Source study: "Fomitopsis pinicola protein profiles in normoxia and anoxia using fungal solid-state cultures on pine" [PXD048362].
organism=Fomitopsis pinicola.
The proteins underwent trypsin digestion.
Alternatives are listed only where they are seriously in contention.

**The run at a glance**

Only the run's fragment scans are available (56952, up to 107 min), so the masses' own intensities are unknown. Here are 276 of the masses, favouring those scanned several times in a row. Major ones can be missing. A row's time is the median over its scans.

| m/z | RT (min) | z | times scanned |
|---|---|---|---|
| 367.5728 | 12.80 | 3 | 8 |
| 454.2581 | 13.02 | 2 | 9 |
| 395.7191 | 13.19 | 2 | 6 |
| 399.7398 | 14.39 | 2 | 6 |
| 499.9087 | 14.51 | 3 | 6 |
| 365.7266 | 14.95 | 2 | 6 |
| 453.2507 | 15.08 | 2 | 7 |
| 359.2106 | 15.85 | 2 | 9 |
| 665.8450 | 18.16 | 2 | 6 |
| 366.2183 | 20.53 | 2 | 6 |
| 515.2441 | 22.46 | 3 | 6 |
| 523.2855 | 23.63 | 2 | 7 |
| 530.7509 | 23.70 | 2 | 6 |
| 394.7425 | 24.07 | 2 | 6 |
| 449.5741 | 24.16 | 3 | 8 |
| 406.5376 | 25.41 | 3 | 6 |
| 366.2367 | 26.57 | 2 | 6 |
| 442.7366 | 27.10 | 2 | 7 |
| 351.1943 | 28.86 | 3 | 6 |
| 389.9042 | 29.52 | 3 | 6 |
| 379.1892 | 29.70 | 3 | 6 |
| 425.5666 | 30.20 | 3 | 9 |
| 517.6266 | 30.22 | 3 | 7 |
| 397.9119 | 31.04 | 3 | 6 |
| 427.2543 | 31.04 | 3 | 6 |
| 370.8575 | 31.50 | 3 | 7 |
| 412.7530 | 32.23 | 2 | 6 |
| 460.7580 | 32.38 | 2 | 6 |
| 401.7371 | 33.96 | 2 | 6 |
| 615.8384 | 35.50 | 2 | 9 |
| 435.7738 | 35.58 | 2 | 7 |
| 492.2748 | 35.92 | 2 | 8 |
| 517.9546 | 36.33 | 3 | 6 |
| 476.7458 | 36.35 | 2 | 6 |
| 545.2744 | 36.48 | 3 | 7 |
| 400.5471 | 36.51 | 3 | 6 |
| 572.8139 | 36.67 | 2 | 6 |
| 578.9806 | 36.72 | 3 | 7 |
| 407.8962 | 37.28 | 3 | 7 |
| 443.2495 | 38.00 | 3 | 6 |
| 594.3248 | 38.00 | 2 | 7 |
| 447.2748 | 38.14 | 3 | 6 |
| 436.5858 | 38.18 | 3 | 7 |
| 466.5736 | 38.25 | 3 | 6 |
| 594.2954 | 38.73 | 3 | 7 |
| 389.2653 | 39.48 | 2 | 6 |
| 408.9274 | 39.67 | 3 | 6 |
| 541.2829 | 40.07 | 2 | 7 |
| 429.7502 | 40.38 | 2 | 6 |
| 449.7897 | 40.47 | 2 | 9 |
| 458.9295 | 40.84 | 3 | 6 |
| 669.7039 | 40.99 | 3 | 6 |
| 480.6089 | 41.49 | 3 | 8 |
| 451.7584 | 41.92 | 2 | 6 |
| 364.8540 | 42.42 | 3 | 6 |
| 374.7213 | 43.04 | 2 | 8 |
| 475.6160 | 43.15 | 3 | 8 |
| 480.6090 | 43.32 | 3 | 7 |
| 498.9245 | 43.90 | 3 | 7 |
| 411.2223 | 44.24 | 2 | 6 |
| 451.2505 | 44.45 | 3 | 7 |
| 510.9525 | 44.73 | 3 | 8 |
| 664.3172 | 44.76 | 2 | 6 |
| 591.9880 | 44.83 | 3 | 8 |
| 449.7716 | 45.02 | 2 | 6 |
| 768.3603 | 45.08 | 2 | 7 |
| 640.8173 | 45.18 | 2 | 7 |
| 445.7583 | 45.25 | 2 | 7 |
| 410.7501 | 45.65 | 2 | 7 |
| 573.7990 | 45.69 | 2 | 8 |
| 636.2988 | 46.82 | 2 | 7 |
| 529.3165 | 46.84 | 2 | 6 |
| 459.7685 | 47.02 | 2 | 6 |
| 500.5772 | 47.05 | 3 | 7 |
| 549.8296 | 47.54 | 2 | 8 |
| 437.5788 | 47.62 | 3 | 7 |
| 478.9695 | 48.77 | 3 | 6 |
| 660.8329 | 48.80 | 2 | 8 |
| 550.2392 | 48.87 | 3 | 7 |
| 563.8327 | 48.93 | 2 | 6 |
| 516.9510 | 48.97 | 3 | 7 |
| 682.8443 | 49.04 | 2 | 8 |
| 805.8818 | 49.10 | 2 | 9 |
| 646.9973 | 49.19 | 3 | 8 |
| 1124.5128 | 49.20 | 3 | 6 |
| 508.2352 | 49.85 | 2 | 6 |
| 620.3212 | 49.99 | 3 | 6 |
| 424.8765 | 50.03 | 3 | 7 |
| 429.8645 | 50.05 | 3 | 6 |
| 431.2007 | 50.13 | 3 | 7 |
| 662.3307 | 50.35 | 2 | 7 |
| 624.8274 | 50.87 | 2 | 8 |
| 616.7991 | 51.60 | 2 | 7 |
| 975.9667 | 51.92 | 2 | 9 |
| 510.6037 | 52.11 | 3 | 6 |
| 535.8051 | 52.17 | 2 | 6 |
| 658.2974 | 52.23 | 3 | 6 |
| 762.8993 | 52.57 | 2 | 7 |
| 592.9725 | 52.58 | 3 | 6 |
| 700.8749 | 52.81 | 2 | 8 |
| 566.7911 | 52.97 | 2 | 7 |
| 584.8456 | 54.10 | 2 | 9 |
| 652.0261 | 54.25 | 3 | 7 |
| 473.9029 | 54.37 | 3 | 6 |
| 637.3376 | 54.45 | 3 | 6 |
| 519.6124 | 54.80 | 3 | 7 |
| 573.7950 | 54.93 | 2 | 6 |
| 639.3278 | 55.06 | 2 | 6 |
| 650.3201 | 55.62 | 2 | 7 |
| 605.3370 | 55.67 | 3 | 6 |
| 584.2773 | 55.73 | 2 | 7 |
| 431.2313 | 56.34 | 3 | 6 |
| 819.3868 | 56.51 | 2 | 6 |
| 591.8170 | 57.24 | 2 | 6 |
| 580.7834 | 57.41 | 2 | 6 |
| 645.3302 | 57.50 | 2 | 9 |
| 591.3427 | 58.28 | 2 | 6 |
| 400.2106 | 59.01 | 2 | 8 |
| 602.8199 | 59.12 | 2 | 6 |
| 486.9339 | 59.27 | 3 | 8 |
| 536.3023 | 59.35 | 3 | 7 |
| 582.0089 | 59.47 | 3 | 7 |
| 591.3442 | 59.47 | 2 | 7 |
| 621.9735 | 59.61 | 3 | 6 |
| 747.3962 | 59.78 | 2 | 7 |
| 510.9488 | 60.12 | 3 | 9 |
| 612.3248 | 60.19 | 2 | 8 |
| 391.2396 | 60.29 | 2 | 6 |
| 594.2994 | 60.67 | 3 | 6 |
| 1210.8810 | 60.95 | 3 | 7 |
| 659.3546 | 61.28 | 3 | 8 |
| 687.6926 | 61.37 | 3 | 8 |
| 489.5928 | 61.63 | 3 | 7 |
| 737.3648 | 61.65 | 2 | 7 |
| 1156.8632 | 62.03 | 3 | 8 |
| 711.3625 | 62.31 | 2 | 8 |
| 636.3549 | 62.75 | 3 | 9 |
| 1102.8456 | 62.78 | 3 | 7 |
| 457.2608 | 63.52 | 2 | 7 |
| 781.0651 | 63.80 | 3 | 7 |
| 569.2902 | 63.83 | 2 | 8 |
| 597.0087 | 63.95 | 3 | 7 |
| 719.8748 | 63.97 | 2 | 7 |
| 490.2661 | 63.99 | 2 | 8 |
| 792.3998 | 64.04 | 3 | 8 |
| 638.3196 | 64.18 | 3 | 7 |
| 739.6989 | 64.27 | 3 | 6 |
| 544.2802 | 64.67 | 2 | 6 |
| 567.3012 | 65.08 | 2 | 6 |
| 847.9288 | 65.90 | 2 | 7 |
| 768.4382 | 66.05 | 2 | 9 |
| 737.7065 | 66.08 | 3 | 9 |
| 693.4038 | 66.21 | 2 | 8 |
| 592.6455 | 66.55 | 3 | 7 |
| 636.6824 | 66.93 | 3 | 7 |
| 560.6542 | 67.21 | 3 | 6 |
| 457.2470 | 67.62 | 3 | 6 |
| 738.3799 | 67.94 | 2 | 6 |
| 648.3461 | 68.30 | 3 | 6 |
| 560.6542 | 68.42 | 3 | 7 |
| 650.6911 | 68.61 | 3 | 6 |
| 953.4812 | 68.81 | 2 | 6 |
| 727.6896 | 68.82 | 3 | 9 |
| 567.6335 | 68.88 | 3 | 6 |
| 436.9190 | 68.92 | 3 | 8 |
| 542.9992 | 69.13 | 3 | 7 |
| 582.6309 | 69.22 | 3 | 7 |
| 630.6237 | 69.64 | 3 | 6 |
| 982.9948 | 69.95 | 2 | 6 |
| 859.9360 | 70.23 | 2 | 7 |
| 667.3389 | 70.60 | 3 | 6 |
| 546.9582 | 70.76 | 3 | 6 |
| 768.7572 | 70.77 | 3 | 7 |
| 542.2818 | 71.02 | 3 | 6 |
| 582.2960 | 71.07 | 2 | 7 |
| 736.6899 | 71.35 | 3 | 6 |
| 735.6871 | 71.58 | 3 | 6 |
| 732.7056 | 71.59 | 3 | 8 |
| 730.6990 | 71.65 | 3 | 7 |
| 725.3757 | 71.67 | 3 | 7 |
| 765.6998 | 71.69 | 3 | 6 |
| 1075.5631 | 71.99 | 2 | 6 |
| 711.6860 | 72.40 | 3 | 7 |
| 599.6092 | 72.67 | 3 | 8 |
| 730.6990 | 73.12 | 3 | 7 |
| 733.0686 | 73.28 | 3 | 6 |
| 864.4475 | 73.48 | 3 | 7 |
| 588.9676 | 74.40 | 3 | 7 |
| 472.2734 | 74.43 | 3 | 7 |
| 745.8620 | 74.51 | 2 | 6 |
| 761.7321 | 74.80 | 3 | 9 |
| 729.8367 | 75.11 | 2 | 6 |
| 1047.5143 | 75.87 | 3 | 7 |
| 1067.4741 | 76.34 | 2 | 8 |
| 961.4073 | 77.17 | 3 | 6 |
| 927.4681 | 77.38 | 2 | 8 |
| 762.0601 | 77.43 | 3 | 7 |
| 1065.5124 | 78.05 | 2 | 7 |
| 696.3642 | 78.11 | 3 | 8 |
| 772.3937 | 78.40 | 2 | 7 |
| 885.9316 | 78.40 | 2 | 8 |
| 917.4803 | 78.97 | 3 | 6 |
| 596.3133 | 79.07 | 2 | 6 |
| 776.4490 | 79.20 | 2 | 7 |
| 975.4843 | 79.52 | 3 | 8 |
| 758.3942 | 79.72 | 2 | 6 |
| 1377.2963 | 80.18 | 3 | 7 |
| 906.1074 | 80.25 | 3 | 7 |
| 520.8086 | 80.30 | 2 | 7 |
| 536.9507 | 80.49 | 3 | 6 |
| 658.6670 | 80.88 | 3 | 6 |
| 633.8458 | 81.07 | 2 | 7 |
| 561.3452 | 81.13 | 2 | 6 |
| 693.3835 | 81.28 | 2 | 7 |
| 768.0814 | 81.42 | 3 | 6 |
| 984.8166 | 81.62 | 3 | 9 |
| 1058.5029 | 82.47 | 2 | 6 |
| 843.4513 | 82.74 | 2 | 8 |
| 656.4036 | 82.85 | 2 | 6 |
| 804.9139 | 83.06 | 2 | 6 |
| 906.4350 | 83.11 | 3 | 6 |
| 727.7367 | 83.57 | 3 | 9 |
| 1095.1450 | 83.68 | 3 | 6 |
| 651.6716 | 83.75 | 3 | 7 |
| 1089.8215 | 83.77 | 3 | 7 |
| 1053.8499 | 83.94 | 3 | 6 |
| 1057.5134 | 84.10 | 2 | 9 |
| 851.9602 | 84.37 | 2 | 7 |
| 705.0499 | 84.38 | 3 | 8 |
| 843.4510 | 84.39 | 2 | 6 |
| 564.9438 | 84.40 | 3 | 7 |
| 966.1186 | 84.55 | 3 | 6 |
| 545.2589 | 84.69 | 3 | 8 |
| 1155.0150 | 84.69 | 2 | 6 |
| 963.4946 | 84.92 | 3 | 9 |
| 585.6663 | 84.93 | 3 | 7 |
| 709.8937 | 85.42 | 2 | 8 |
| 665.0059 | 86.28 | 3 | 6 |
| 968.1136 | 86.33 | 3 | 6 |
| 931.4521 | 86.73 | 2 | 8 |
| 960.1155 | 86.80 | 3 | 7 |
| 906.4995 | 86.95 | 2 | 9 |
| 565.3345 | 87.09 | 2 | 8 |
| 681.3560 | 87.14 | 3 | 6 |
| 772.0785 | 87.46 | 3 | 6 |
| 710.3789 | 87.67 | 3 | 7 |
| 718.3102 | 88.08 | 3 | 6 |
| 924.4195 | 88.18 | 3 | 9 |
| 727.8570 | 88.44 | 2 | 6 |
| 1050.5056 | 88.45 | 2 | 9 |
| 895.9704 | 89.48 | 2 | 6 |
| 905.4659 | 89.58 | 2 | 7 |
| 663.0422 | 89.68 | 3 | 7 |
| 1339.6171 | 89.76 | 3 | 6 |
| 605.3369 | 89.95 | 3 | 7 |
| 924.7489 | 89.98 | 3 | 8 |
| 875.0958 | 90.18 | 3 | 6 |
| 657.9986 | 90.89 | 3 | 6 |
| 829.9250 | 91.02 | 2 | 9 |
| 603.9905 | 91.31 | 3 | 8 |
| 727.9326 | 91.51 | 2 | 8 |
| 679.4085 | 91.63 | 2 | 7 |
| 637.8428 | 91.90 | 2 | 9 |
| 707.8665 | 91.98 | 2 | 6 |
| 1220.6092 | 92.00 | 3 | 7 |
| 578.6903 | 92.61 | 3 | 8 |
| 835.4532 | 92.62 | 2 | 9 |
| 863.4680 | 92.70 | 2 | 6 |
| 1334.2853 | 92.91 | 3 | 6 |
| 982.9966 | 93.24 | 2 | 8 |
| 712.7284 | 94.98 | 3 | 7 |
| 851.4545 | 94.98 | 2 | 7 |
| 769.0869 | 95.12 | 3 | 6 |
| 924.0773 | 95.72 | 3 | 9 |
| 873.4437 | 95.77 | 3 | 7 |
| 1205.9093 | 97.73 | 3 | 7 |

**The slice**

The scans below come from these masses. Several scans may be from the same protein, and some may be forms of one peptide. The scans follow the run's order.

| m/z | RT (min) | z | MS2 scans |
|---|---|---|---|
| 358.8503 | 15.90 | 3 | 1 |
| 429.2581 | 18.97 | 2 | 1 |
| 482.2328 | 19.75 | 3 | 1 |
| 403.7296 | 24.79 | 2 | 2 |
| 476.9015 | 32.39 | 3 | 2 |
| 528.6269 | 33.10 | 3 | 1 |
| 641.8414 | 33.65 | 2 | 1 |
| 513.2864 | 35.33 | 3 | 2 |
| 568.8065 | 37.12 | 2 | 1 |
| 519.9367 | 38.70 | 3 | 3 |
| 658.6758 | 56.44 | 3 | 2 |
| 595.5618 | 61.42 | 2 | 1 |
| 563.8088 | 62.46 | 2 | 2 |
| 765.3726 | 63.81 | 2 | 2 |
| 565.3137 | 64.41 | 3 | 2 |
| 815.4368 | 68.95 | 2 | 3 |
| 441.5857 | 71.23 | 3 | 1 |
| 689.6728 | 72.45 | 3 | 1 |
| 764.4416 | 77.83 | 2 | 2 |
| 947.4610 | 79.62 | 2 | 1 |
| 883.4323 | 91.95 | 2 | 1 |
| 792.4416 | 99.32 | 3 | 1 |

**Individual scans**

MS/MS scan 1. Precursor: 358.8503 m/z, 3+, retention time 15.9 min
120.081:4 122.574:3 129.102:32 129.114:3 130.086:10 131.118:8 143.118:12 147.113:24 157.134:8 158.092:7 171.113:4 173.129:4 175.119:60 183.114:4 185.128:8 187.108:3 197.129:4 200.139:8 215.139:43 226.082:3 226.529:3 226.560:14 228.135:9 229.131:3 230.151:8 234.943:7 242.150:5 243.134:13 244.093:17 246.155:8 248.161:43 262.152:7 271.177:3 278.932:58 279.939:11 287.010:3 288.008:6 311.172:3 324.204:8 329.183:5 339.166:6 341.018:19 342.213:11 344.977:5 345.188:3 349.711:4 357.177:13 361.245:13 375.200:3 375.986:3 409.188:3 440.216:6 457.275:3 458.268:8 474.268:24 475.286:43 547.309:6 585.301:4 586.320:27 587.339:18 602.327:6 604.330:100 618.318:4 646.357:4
Fragment assignments: none
Putative peptide: not identified

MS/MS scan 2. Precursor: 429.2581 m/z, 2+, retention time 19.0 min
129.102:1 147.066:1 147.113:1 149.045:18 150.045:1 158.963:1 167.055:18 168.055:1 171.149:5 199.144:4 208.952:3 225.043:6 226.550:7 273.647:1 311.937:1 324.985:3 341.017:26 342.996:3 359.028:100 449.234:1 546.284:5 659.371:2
Fragment assignments: {"147.113": "y1", "449.234": "y4", "546.284": "y5", "273.647": "y5++", "659.371": "y6", "199.144": "b2", "129.102": "y1-H2O", "171.149": "a2"}
Putative peptide: VVIPSSQK
Confidence: fairly confident, 90%
Protein: Survival protein SurE-like phosphatase/nucleotidase domain-containing protein (FOMPIDRAFT_1046173, S8EJ93, Fomitopsis schrenkii)

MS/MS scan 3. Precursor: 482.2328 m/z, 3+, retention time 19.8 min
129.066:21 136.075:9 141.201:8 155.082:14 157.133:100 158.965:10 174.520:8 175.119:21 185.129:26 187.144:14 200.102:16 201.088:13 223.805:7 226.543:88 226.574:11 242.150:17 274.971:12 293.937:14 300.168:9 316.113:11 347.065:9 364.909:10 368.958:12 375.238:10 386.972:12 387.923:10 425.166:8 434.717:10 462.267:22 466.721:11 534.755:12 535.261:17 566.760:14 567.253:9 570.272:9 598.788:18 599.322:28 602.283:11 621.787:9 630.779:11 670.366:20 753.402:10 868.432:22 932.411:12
Fragment assignments: {"175.119": "y1", "375.238": "y3", "462.267": "y4", "599.322": "y5", "300.168": "y5++", "670.366": "y6", "932.411": "y8", "466.721": "y8++", "566.760": "y10++", "602.283": "y11++", "630.779": "y12++", "185.129": "b2", "242.150": "b3", "753.402": "y7-CH4SO", "868.432": "y8-CH4SO", "434.717": "y8-CH4SO++", "534.755": "y10-CH4SO++", "598.788": "y12-CH4SO++", "621.787": "y12-H2O++", "157.133": "a2", "129.066": "internal-GA", "200.102": "internal-GAA", "201.088": "internal-AE", "316.113": "internal-AED"}
Putative peptide: ALGAAEDM[+15.9949]AHSSLR
Confidence: confident, 99%
Protein: cysteine desulfurase (FOMPIDRAFT_1024412, S8E6L1, Fomitopsis schrenkii)

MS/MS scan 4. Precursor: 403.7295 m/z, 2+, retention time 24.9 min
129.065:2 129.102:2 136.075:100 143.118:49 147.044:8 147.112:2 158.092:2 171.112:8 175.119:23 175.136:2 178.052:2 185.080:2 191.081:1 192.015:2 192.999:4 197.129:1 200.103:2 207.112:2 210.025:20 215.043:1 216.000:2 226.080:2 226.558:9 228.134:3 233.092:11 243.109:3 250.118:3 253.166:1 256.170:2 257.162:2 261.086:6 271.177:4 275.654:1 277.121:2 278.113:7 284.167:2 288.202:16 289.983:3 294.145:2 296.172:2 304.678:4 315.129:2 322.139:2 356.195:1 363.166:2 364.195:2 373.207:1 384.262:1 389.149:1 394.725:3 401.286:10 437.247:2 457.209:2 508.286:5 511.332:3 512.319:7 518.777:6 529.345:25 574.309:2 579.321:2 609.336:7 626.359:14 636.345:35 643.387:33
Fragment assignments: {"175.119": "y1", "437.247": "y3", "508.286": "y4", "579.321": "y5", "636.345": "y6", "171.112": "b2", "228.134": "b3", "158.092": "y1-NH3", "257.162": "y2-NH3", "143.118": "a2", "394.725": "precursor-H2O++", "129.065": "internal-GA", "200.103": "internal-GAA", "363.166": "internal-GAAY", "136.075": "Y immonium"}
Putative peptide: GIGAAYVR
Confidence: fairly confident, 90%
Protein: cysteine desulfurase (FOMPIDRAFT_1024412, S8E6L1, Fomitopsis schrenkii)

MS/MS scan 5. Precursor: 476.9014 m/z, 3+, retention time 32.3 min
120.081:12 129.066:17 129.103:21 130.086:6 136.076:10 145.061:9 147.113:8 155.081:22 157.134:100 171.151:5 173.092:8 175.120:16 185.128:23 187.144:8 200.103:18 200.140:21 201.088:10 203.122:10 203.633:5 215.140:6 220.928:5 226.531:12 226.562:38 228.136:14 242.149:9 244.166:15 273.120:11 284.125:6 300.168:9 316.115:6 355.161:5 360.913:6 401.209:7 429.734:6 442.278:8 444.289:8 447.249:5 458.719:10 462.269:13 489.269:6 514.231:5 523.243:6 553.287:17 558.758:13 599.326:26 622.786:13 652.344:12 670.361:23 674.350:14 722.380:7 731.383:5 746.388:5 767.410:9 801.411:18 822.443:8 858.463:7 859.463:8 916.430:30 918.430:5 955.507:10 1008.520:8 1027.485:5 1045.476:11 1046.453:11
Compared with scan 3, the neutral mass is about 15.99 Da lighter. Shared peaks include that scan's b2, b3, y1, y4, y5, y5++ and y6. Shifted by that mass, divided by the ion's charge: that scan's y8 to 916.430, y8++ to 458.719, y10++ to 558.758, y12++ to 622.786.
Fragment assignments: {"175.120": "y1", "462.269": "y4", "599.326": "y5", "300.168": "y5++", "670.361": "y6", "801.411": "y7", "401.209": "y7++", "916.430": "y8", "458.719": "y8++", "1045.476": "y9", "523.243": "y9++", "558.758": "y10++", "622.786": "y12++", "185.128": "b2", "242.149": "b3", "652.344": "y6-H2O", "514.231": "y9-H2O++", "157.134": "a2", "129.066": "internal-GA", "173.092": "internal-AE-CO", "200.103": "internal-GAA", "201.088": "internal-AE", "316.115": "internal-AED"}
Putative peptide: ALGAAEDMAHSSLR
Confidence: confident, 99%
Protein: cysteine desulfurase (FOMPIDRAFT_1024412, S8E6L1, Fomitopsis schrenkii)

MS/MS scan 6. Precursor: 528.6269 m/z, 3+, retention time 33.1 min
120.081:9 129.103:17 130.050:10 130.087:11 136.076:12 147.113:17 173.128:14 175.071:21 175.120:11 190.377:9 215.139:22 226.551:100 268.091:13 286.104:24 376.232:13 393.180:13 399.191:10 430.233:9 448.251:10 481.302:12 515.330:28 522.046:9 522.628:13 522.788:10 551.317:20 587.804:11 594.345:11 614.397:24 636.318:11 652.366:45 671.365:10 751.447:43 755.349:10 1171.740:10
Fragment assignments: {"175.120": "y1", "515.330": "y4", "614.397": "y5", "751.447": "y6", "376.232": "y6++", "481.302": "y8++", "671.365": "y11++", "215.139": "a2", "522.628": "precursor-H2O+++"}
Putative peptide: EIHENPIHVQVIR
Confidence: confident, 99%
Protein: Cytochrome P450 (FOMPIDRAFT_1116288, S8EJC1, Fomitopsis schrenkii)

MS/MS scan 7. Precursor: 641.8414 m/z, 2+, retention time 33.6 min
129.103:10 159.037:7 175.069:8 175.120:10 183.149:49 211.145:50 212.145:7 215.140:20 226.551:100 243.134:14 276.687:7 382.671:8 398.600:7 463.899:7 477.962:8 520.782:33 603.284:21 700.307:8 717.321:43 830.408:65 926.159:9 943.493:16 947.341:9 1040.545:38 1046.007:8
Fragment assignments: {"175.120": "y1", "603.284": "y6", "717.321": "y7", "830.408": "y8", "943.493": "y9", "1040.545": "y10", "520.782": "y10++", "243.134": "b2", "700.307": "y7-NH3", "215.140": "a2", "183.149": "internal-PI-CO", "211.145": "internal-PI"}
Putative peptide: LEPIINGGGQER
Confidence: confident, 99%
Protein: cysteine desulfurase (FOMPIDRAFT_1024412, S8E6L1, Fomitopsis schrenkii)

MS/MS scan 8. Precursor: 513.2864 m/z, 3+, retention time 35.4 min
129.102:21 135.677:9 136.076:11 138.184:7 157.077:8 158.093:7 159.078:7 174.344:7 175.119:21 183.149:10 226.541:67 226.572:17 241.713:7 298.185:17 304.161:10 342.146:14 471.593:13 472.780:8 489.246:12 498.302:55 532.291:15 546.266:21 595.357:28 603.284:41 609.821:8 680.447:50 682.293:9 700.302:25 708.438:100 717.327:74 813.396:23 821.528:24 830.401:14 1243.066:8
Relative to scan 7, this peptide measures about 255.17 Da heavier. The peaks in common include that scan's y1, y6, y7 and y8. Shifted by that mass: that scan's b2 to 498.302 (b4 here).
Fragment assignments: {"175.119": "y1", "304.161": "y2", "489.246": "y4", "546.266": "y5", "603.284": "y6", "717.327": "y7", "830.401": "y8", "498.302": "b4", "595.357": "b5", "298.185": "b5++", "708.438": "b6", "821.528": "b7", "158.093": "y1-NH3", "700.302": "y7-NH3", "813.396": "y8-NH3", "680.447": "a6"}
Putative peptide: VRLEPIINGGGQER
Confidence: confident, 99%
Protein: cysteine desulfurase (FOMPIDRAFT_1024412, S8E6L1, Fomitopsis schrenkii)

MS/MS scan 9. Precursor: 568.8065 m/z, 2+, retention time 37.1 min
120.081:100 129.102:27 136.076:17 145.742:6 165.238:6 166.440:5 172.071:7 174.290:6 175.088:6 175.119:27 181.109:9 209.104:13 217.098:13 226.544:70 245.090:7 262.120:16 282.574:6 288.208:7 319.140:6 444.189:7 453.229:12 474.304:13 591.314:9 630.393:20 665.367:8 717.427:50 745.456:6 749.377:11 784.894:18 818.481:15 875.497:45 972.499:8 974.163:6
Fragment assignments: {"175.119": "y1", "474.304": "y4", "630.393": "y6", "717.427": "y7", "818.481": "y8", "875.497": "y9", "262.120": "b2", "319.140": "b3", "245.090": "b2-NH3", "172.071": "internal-NG", "120.081": "F immonium"}
Putative peptide: FNGTSGVSVIR
Confidence: confident, 99%
Protein: Cytochrome P450 (FOMPIDRAFT_1116288, S8EJC1, Fomitopsis schrenkii)

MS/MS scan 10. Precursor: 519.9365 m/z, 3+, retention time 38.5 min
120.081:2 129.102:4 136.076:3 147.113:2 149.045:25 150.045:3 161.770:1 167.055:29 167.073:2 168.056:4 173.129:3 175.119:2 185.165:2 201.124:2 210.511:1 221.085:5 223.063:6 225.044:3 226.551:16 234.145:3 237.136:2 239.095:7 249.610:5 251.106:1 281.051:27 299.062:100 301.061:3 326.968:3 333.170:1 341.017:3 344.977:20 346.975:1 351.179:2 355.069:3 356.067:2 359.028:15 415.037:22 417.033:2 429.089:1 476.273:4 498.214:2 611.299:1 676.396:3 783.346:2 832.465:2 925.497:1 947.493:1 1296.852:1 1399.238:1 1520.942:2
Fragment assignments: none
Putative peptide: unassigned

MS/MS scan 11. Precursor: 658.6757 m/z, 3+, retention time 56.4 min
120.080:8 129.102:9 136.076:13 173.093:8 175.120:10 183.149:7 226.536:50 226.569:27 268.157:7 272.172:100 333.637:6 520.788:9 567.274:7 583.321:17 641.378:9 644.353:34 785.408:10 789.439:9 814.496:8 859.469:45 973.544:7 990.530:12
Fragment assignments: {"175.120": "y1", "272.172": "y2", "583.321": "y5", "859.469": "b7", "173.093": "internal-AT", "136.076": "Y immonium"}
Putative peptide: TRPIYLDMQATTPVDPR
Confidence: fairly confident, 90%
Protein: cysteine desulfurase (FOMPIDRAFT_1024412, S8E6L1, Fomitopsis schrenkii)

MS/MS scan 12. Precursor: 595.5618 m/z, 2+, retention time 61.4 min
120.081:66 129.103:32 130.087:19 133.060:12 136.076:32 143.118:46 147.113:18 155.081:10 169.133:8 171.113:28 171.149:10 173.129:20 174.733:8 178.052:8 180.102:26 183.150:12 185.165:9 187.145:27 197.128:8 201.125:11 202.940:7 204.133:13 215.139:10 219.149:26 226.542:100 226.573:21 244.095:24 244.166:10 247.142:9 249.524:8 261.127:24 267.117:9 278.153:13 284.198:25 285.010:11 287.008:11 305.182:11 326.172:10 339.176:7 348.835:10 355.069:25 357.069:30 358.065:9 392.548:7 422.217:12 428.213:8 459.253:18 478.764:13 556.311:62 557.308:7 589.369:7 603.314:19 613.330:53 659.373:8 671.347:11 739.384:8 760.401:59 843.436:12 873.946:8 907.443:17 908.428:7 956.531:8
Fragment assignments: none
Putative peptide: not identified

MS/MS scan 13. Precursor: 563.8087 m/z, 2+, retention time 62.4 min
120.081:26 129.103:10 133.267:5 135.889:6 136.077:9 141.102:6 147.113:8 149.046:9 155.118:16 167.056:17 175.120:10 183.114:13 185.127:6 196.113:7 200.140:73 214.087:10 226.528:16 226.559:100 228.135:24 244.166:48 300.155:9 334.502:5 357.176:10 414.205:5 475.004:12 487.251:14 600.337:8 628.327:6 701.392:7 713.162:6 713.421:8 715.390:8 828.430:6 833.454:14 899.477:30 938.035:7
Fragment assignments: {"147.113": "y1", "244.166": "y2", "487.251": "y5", "600.337": "y6", "713.421": "y7", "899.477": "y9", "228.135": "b2", "414.205": "b4", "129.103": "y1-H2O", "200.140": "a2", "300.155": "internal-IAD", "357.176": "internal-IGAD"}
Putative peptide: NIADLIGADPK
Confidence: confident, 99%
Protein: cysteine desulfurase (FOMPIDRAFT_1024412, S8E6L1, Fomitopsis schrenkii)

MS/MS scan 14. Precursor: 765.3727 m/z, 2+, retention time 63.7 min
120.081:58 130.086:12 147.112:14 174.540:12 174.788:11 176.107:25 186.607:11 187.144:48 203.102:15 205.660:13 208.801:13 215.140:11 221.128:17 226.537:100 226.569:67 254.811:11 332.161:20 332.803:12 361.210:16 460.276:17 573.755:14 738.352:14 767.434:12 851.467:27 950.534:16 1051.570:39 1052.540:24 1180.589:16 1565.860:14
Fragment assignments: {"147.112": "y1", "361.210": "y3", "460.276": "y4", "738.352": "y6", "851.467": "y7", "1180.589": "y10", "130.086": "y1-NH3", "332.161": "b3-H2O", "221.128": "a2", "120.081": "F immonium"}
Putative peptide: FTTEAEIDYVVDK
Confidence: confident, 99%
Protein: cysteine desulfurase (FOMPIDRAFT_1024412, S8E6L1, Fomitopsis schrenkii)

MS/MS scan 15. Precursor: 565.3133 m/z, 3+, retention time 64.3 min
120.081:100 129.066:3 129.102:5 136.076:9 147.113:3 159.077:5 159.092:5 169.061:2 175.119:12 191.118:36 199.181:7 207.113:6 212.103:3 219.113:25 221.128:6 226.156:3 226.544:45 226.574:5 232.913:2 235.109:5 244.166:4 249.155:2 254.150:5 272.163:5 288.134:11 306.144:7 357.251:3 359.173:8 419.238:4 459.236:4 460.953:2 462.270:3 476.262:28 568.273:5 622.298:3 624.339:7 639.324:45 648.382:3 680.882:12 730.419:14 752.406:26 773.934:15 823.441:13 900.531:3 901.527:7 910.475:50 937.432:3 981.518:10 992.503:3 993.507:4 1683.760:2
Fragment assignments: {"175.119": "y1", "568.273": "y4", "992.503": "y8", "624.339": "y10++", "680.882": "y11++", "730.419": "y12++", "773.934": "y13++", "235.109": "b2", "207.113": "a2", "120.081": "F immonium", "136.076": "Y immonium", "993.507": "y8 iso1"}
Putative peptide: FSVLVRPIVDETYR
Confidence: confident, 99%
Protein: Cytochrome P450 (FOMPIDRAFT_1116288, S8EJC1, Fomitopsis schrenkii)
Probably mixed in: FASALYGPFR (2+, m/z 564.79): b2 219.113, b3 306.144, y3 419.238, y4 476.262, y5 639.324, y6 752.406, y7 823.441, y8 910.475, y9 981.518

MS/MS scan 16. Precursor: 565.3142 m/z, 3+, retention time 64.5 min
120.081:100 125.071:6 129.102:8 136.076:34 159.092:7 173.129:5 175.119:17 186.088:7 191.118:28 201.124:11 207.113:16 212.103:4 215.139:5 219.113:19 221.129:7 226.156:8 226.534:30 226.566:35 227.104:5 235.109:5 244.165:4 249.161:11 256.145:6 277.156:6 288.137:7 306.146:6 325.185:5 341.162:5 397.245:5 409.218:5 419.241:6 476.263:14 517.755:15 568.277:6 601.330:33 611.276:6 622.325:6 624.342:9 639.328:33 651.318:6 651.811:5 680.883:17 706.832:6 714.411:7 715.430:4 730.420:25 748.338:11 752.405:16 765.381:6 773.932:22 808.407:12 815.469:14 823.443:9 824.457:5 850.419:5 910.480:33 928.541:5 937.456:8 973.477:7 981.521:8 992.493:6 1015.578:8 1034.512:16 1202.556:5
Same precursor as scan 15 and at about the same time. Recurring here: that scan's b2, y1, y4, y8, y10++, y11++, y12++ and y13++.
Fragment assignments: {"175.119": "y1", "568.277": "y4", "992.493": "y8", "624.342": "y10++", "680.883": "y11++", "730.420": "y12++", "773.932": "y13++", "235.109": "b2", "207.113": "a2", "120.081": "F immonium", "136.076": "Y immonium"}
Putative peptide: FSVLVRPIVDETYR
Confidence: confident, 99%
Protein: Cytochrome P450 (FOMPIDRAFT_1116288, S8EJC1, Fomitopsis schrenkii)
Probably mixed in: FASALYGPFR (2+, m/z 564.79): b2 219.113, b3 306.146, y3 419.241, y4 476.263, y5 639.328, y6 752.405, y7 823.443, y8 910.480, y9 981.521

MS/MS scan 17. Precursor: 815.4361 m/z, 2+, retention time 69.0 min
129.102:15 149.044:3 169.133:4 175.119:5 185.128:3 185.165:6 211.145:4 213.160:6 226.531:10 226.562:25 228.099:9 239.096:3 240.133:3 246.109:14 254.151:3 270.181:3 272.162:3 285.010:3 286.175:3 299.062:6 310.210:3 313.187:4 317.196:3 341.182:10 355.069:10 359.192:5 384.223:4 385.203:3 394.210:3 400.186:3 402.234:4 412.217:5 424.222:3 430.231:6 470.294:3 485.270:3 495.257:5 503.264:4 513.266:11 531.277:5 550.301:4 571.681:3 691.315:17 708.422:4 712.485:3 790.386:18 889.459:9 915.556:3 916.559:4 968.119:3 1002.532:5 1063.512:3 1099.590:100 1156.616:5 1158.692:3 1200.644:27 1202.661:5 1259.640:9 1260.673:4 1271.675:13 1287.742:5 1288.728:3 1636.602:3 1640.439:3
Fragment assignments: {"175.119": "y1", "317.196": "y3", "503.264": "y5", "691.315": "y7", "790.386": "y8", "889.459": "y9", "1002.532": "y10", "1099.590": "y11", "550.301": "y11++", "1200.644": "y12", "1271.675": "y13", "246.109": "b3", "359.192": "b4", "430.231": "b5", "531.277": "b6", "228.099": "b3-H2O", "341.182": "b4-H2O", "412.217": "b5-H2O", "513.266": "b6-H2O", "402.234": "a5", "185.128": "internal-LA", "185.165": "internal-LV-CO", "211.145": "internal-PL", "213.160": "internal-LV", "254.151": "internal-GTL-H2O", "272.162": "internal-GTL", "286.175": "internal-TLA", "310.210": "internal-PLV"}
Putative peptide: SGTLATPLVVGMGEAAR
Confidence: confident, 99%
Protein: cysteine desulfurase (FOMPIDRAFT_1024412, S8E6L1, Fomitopsis schrenkii)

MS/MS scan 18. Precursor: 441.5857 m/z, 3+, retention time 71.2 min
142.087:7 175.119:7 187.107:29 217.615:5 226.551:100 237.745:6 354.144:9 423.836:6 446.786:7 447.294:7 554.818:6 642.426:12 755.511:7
Fragment assignments: {"175.119": "y1", "642.426": "y5", "755.511": "y6", "446.786": "y7++", "554.818": "y9++", "187.107": "a2"}
Putative peptide: DVTDHLQLLLR
Confidence: confident, 99%
Protein: Actin-related protein (DAEQUDRAFT_760667, A0A165UAN2, Daedalea quercina)

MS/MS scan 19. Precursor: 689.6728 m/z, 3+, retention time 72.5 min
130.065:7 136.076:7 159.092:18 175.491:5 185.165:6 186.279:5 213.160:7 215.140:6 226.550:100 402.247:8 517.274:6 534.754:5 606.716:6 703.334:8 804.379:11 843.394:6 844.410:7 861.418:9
Fragment assignments: {"402.247": "y4", "517.274": "y5", "703.334": "y7", "804.379": "y8", "861.418": "y9", "843.394": "y9-H2O", "159.092": "W immonium"}
Putative peptide: IIQHLWDNWGTDADGGLR
Confidence: fairly confident, 90%
Protein: Survival protein SurE-like phosphatase/nucleotidase domain-containing protein (FOMPIDRAFT_1046173, S8EJ93, Fomitopsis schrenkii)

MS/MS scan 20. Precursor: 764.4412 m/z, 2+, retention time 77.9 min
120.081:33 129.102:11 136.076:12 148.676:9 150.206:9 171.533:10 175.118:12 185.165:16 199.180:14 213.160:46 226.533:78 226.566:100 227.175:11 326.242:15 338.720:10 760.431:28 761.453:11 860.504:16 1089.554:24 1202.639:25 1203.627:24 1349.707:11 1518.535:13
Fragment assignments: {"175.118": "y1", "760.431": "y8", "1089.554": "y11", "1202.639": "y12", "213.160": "b2", "326.242": "b3", "185.165": "a2"}
Putative peptide: VLILDDVATAGTAIR
Confidence: fairly confident, 90%
Protein: orotate phosphoribosyltransferase (FOMPIDRAFT_1129505, S8FEN7, Fomitopsis schrenkii)

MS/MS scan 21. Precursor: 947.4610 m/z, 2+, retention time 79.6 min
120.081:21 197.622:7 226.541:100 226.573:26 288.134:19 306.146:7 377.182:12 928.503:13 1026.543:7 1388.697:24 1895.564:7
Fragment assignments: {"928.503": "y8", "1388.697": "y12", "306.146": "b3", "377.182": "b4", "288.134": "b3-H2O", "120.081": "F immonium"}
Putative peptide: ASFAEPFSEPVVDIEEK
Confidence: fairly confident, 90%
Protein: Survival protein SurE-like phosphatase/nucleotidase domain-containing protein (FOMPIDRAFT_1046173, S8EJ93, Fomitopsis schrenkii)

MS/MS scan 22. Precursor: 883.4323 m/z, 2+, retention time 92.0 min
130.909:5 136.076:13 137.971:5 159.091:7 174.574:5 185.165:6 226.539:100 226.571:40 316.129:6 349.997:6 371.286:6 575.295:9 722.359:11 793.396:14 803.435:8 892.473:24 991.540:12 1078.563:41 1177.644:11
Fragment assignments: {"575.295": "y5", "722.359": "y6", "793.396": "y7", "892.473": "y8", "991.540": "y9", "1078.563": "y10", "1177.644": "y11", "159.091": "W immonium"}
Putative peptide: TGDEWVSVVAFPAMTR
Confidence: fairly confident, 90%
Protein: Cytochrome P450 (FOMPIDRAFT_1116288, S8EJC1, Fomitopsis schrenkii)

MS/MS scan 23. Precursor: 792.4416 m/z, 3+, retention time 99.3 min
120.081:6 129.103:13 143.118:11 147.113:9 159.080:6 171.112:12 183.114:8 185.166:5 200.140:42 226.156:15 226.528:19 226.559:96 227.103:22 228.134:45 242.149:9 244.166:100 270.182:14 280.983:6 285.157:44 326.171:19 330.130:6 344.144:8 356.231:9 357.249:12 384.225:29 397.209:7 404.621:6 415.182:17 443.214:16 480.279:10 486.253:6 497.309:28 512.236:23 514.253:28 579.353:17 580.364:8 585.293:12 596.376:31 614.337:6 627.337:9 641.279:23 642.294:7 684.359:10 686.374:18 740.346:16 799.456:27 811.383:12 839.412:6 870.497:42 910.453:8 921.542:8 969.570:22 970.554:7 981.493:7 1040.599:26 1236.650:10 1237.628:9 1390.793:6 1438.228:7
Fragment assignments: {"147.113": "y1", "244.166": "y2", "357.249": "y3", "686.374": "y6", "799.456": "y7", "870.497": "y8", "969.570": "y9", "1040.599": "y10", "228.134": "b2", "285.157": "b3", "384.225": "b4", "497.309": "b5", "596.376": "b6", "921.542": "b9", "1236.650": "b12", "129.103": "y1-H2O", "226.156": "y2-H2O", "480.279": "b5-NH3", "579.353": "b6-NH3", "200.140": "a2", "356.231": "a4", "143.118": "internal-LG-CO", "171.112": "internal-LG", "227.103": "internal-PE", "242.149": "internal-AVA", "270.182": "internal-LGV", "326.171": "internal-VPE", "330.130": "internal-DDV", "344.144": "internal-DEV", "397.209": "internal-PEVA", "415.182": "internal-EVAD", "443.214": "internal-IDDV", "512.236": "internal-PEVAD", "641.279": "internal-PEVADE"}
Putative peptide: NLGVLVPEVADEVAVAIDDVIPK
Confidence: confident, 99%
Protein: Cytochrome P450 (FOMPIDRAFT_1116288, S8EJC1, Fomitopsis schrenkii)

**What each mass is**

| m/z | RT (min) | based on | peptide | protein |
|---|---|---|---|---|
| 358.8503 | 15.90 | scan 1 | no label | - |
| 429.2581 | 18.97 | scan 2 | VVIPSSQK | Survival protein SurE-like phosphatase/nucleotidase domain-containing protein (S8EJ93) |
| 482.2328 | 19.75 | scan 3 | ALGAAEDM[+15.9949]AHSSLR | cysteine desulfurase (S8E6L1) |
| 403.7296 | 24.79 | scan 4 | GIGAAYVR | cysteine desulfurase (S8E6L1) |
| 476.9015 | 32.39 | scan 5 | ALGAAEDMAHSSLR | cysteine desulfurase (S8E6L1) |
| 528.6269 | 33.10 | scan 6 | EIHENPIHVQVIR | Cytochrome P450 (S8EJC1) |
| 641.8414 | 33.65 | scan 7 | LEPIINGGGQER | cysteine desulfurase (S8E6L1) |
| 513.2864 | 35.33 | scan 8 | VRLEPIINGGGQER | cysteine desulfurase (S8E6L1) |
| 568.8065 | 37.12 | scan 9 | FNGTSGVSVIR | Cytochrome P450 (S8EJC1) |
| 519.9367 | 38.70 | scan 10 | no label | - |
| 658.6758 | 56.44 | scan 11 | TRPIYLDMQATTPVDPR | cysteine desulfurase (S8E6L1) |
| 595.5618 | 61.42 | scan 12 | no label | - |
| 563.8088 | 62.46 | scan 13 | NIADLIGADPK | cysteine desulfurase (S8E6L1) |
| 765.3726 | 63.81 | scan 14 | FTTEAEIDYVVDK | cysteine desulfurase (S8E6L1) |
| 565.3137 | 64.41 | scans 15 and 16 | FSVLVRPIVDETYR | Cytochrome P450 (S8EJC1) |
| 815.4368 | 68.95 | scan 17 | SGTLATPLVVGMGEAAR | cysteine desulfurase (S8E6L1) |
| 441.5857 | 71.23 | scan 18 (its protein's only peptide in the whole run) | DVTDHLQLLLR | Actin-related protein (A0A165UAN2) (rests on one peptide) |
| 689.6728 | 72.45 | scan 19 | IIQHLWDNWGTDADGGLR | Survival protein SurE-like phosphatase/nucleotidase domain-containing protein (S8EJ93) |
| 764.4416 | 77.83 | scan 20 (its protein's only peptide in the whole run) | VLILDDVATAGTAIR | orotate phosphoribosyltransferase (S8FEN7) (rests on one peptide) |
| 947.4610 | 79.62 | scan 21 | ASFAEPFSEPVVDIEEK | Survival protein SurE-like phosphatase/nucleotidase domain-containing protein (S8EJ93) |
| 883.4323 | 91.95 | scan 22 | TGDEWVSVVAFPAMTR | Cytochrome P450 (S8EJC1) |
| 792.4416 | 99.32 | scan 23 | NLGVLVPEVADEVAVAIDDVIPK | Cytochrome P450 (S8EJC1) |

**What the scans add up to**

- Scans 2, 19 and 21: 3 peptides of Survival protein SurE-like phosphatase/nucleotidase domain-containing protein (FOMPIDRAFT_1046173, S8EJ93, Fomitopsis schrenkii). These scans cover residues 50-57, 188-205 and 332-348 of its 354 residues.
- Scans 3, 4, 5, 7, 8, 11, 13, 14 and 17: 8 peptides of cysteine desulfurase (FOMPIDRAFT_1024412, S8E6L1, Fomitopsis schrenkii). These scans cover residues 82-98, 135-145, 291-298, 303-316, 320-336, 420-433 and 439-451 of its 483 residues.
- Scans 6, 9, 15, 16, 22 and 23: 5 peptides of Cytochrome P450 (FOMPIDRAFT_1116288, S8EJC1, Fomitopsis schrenkii). These scans cover residues 116-128, 134-172, 236-249 and 353-363 of its 502 residues.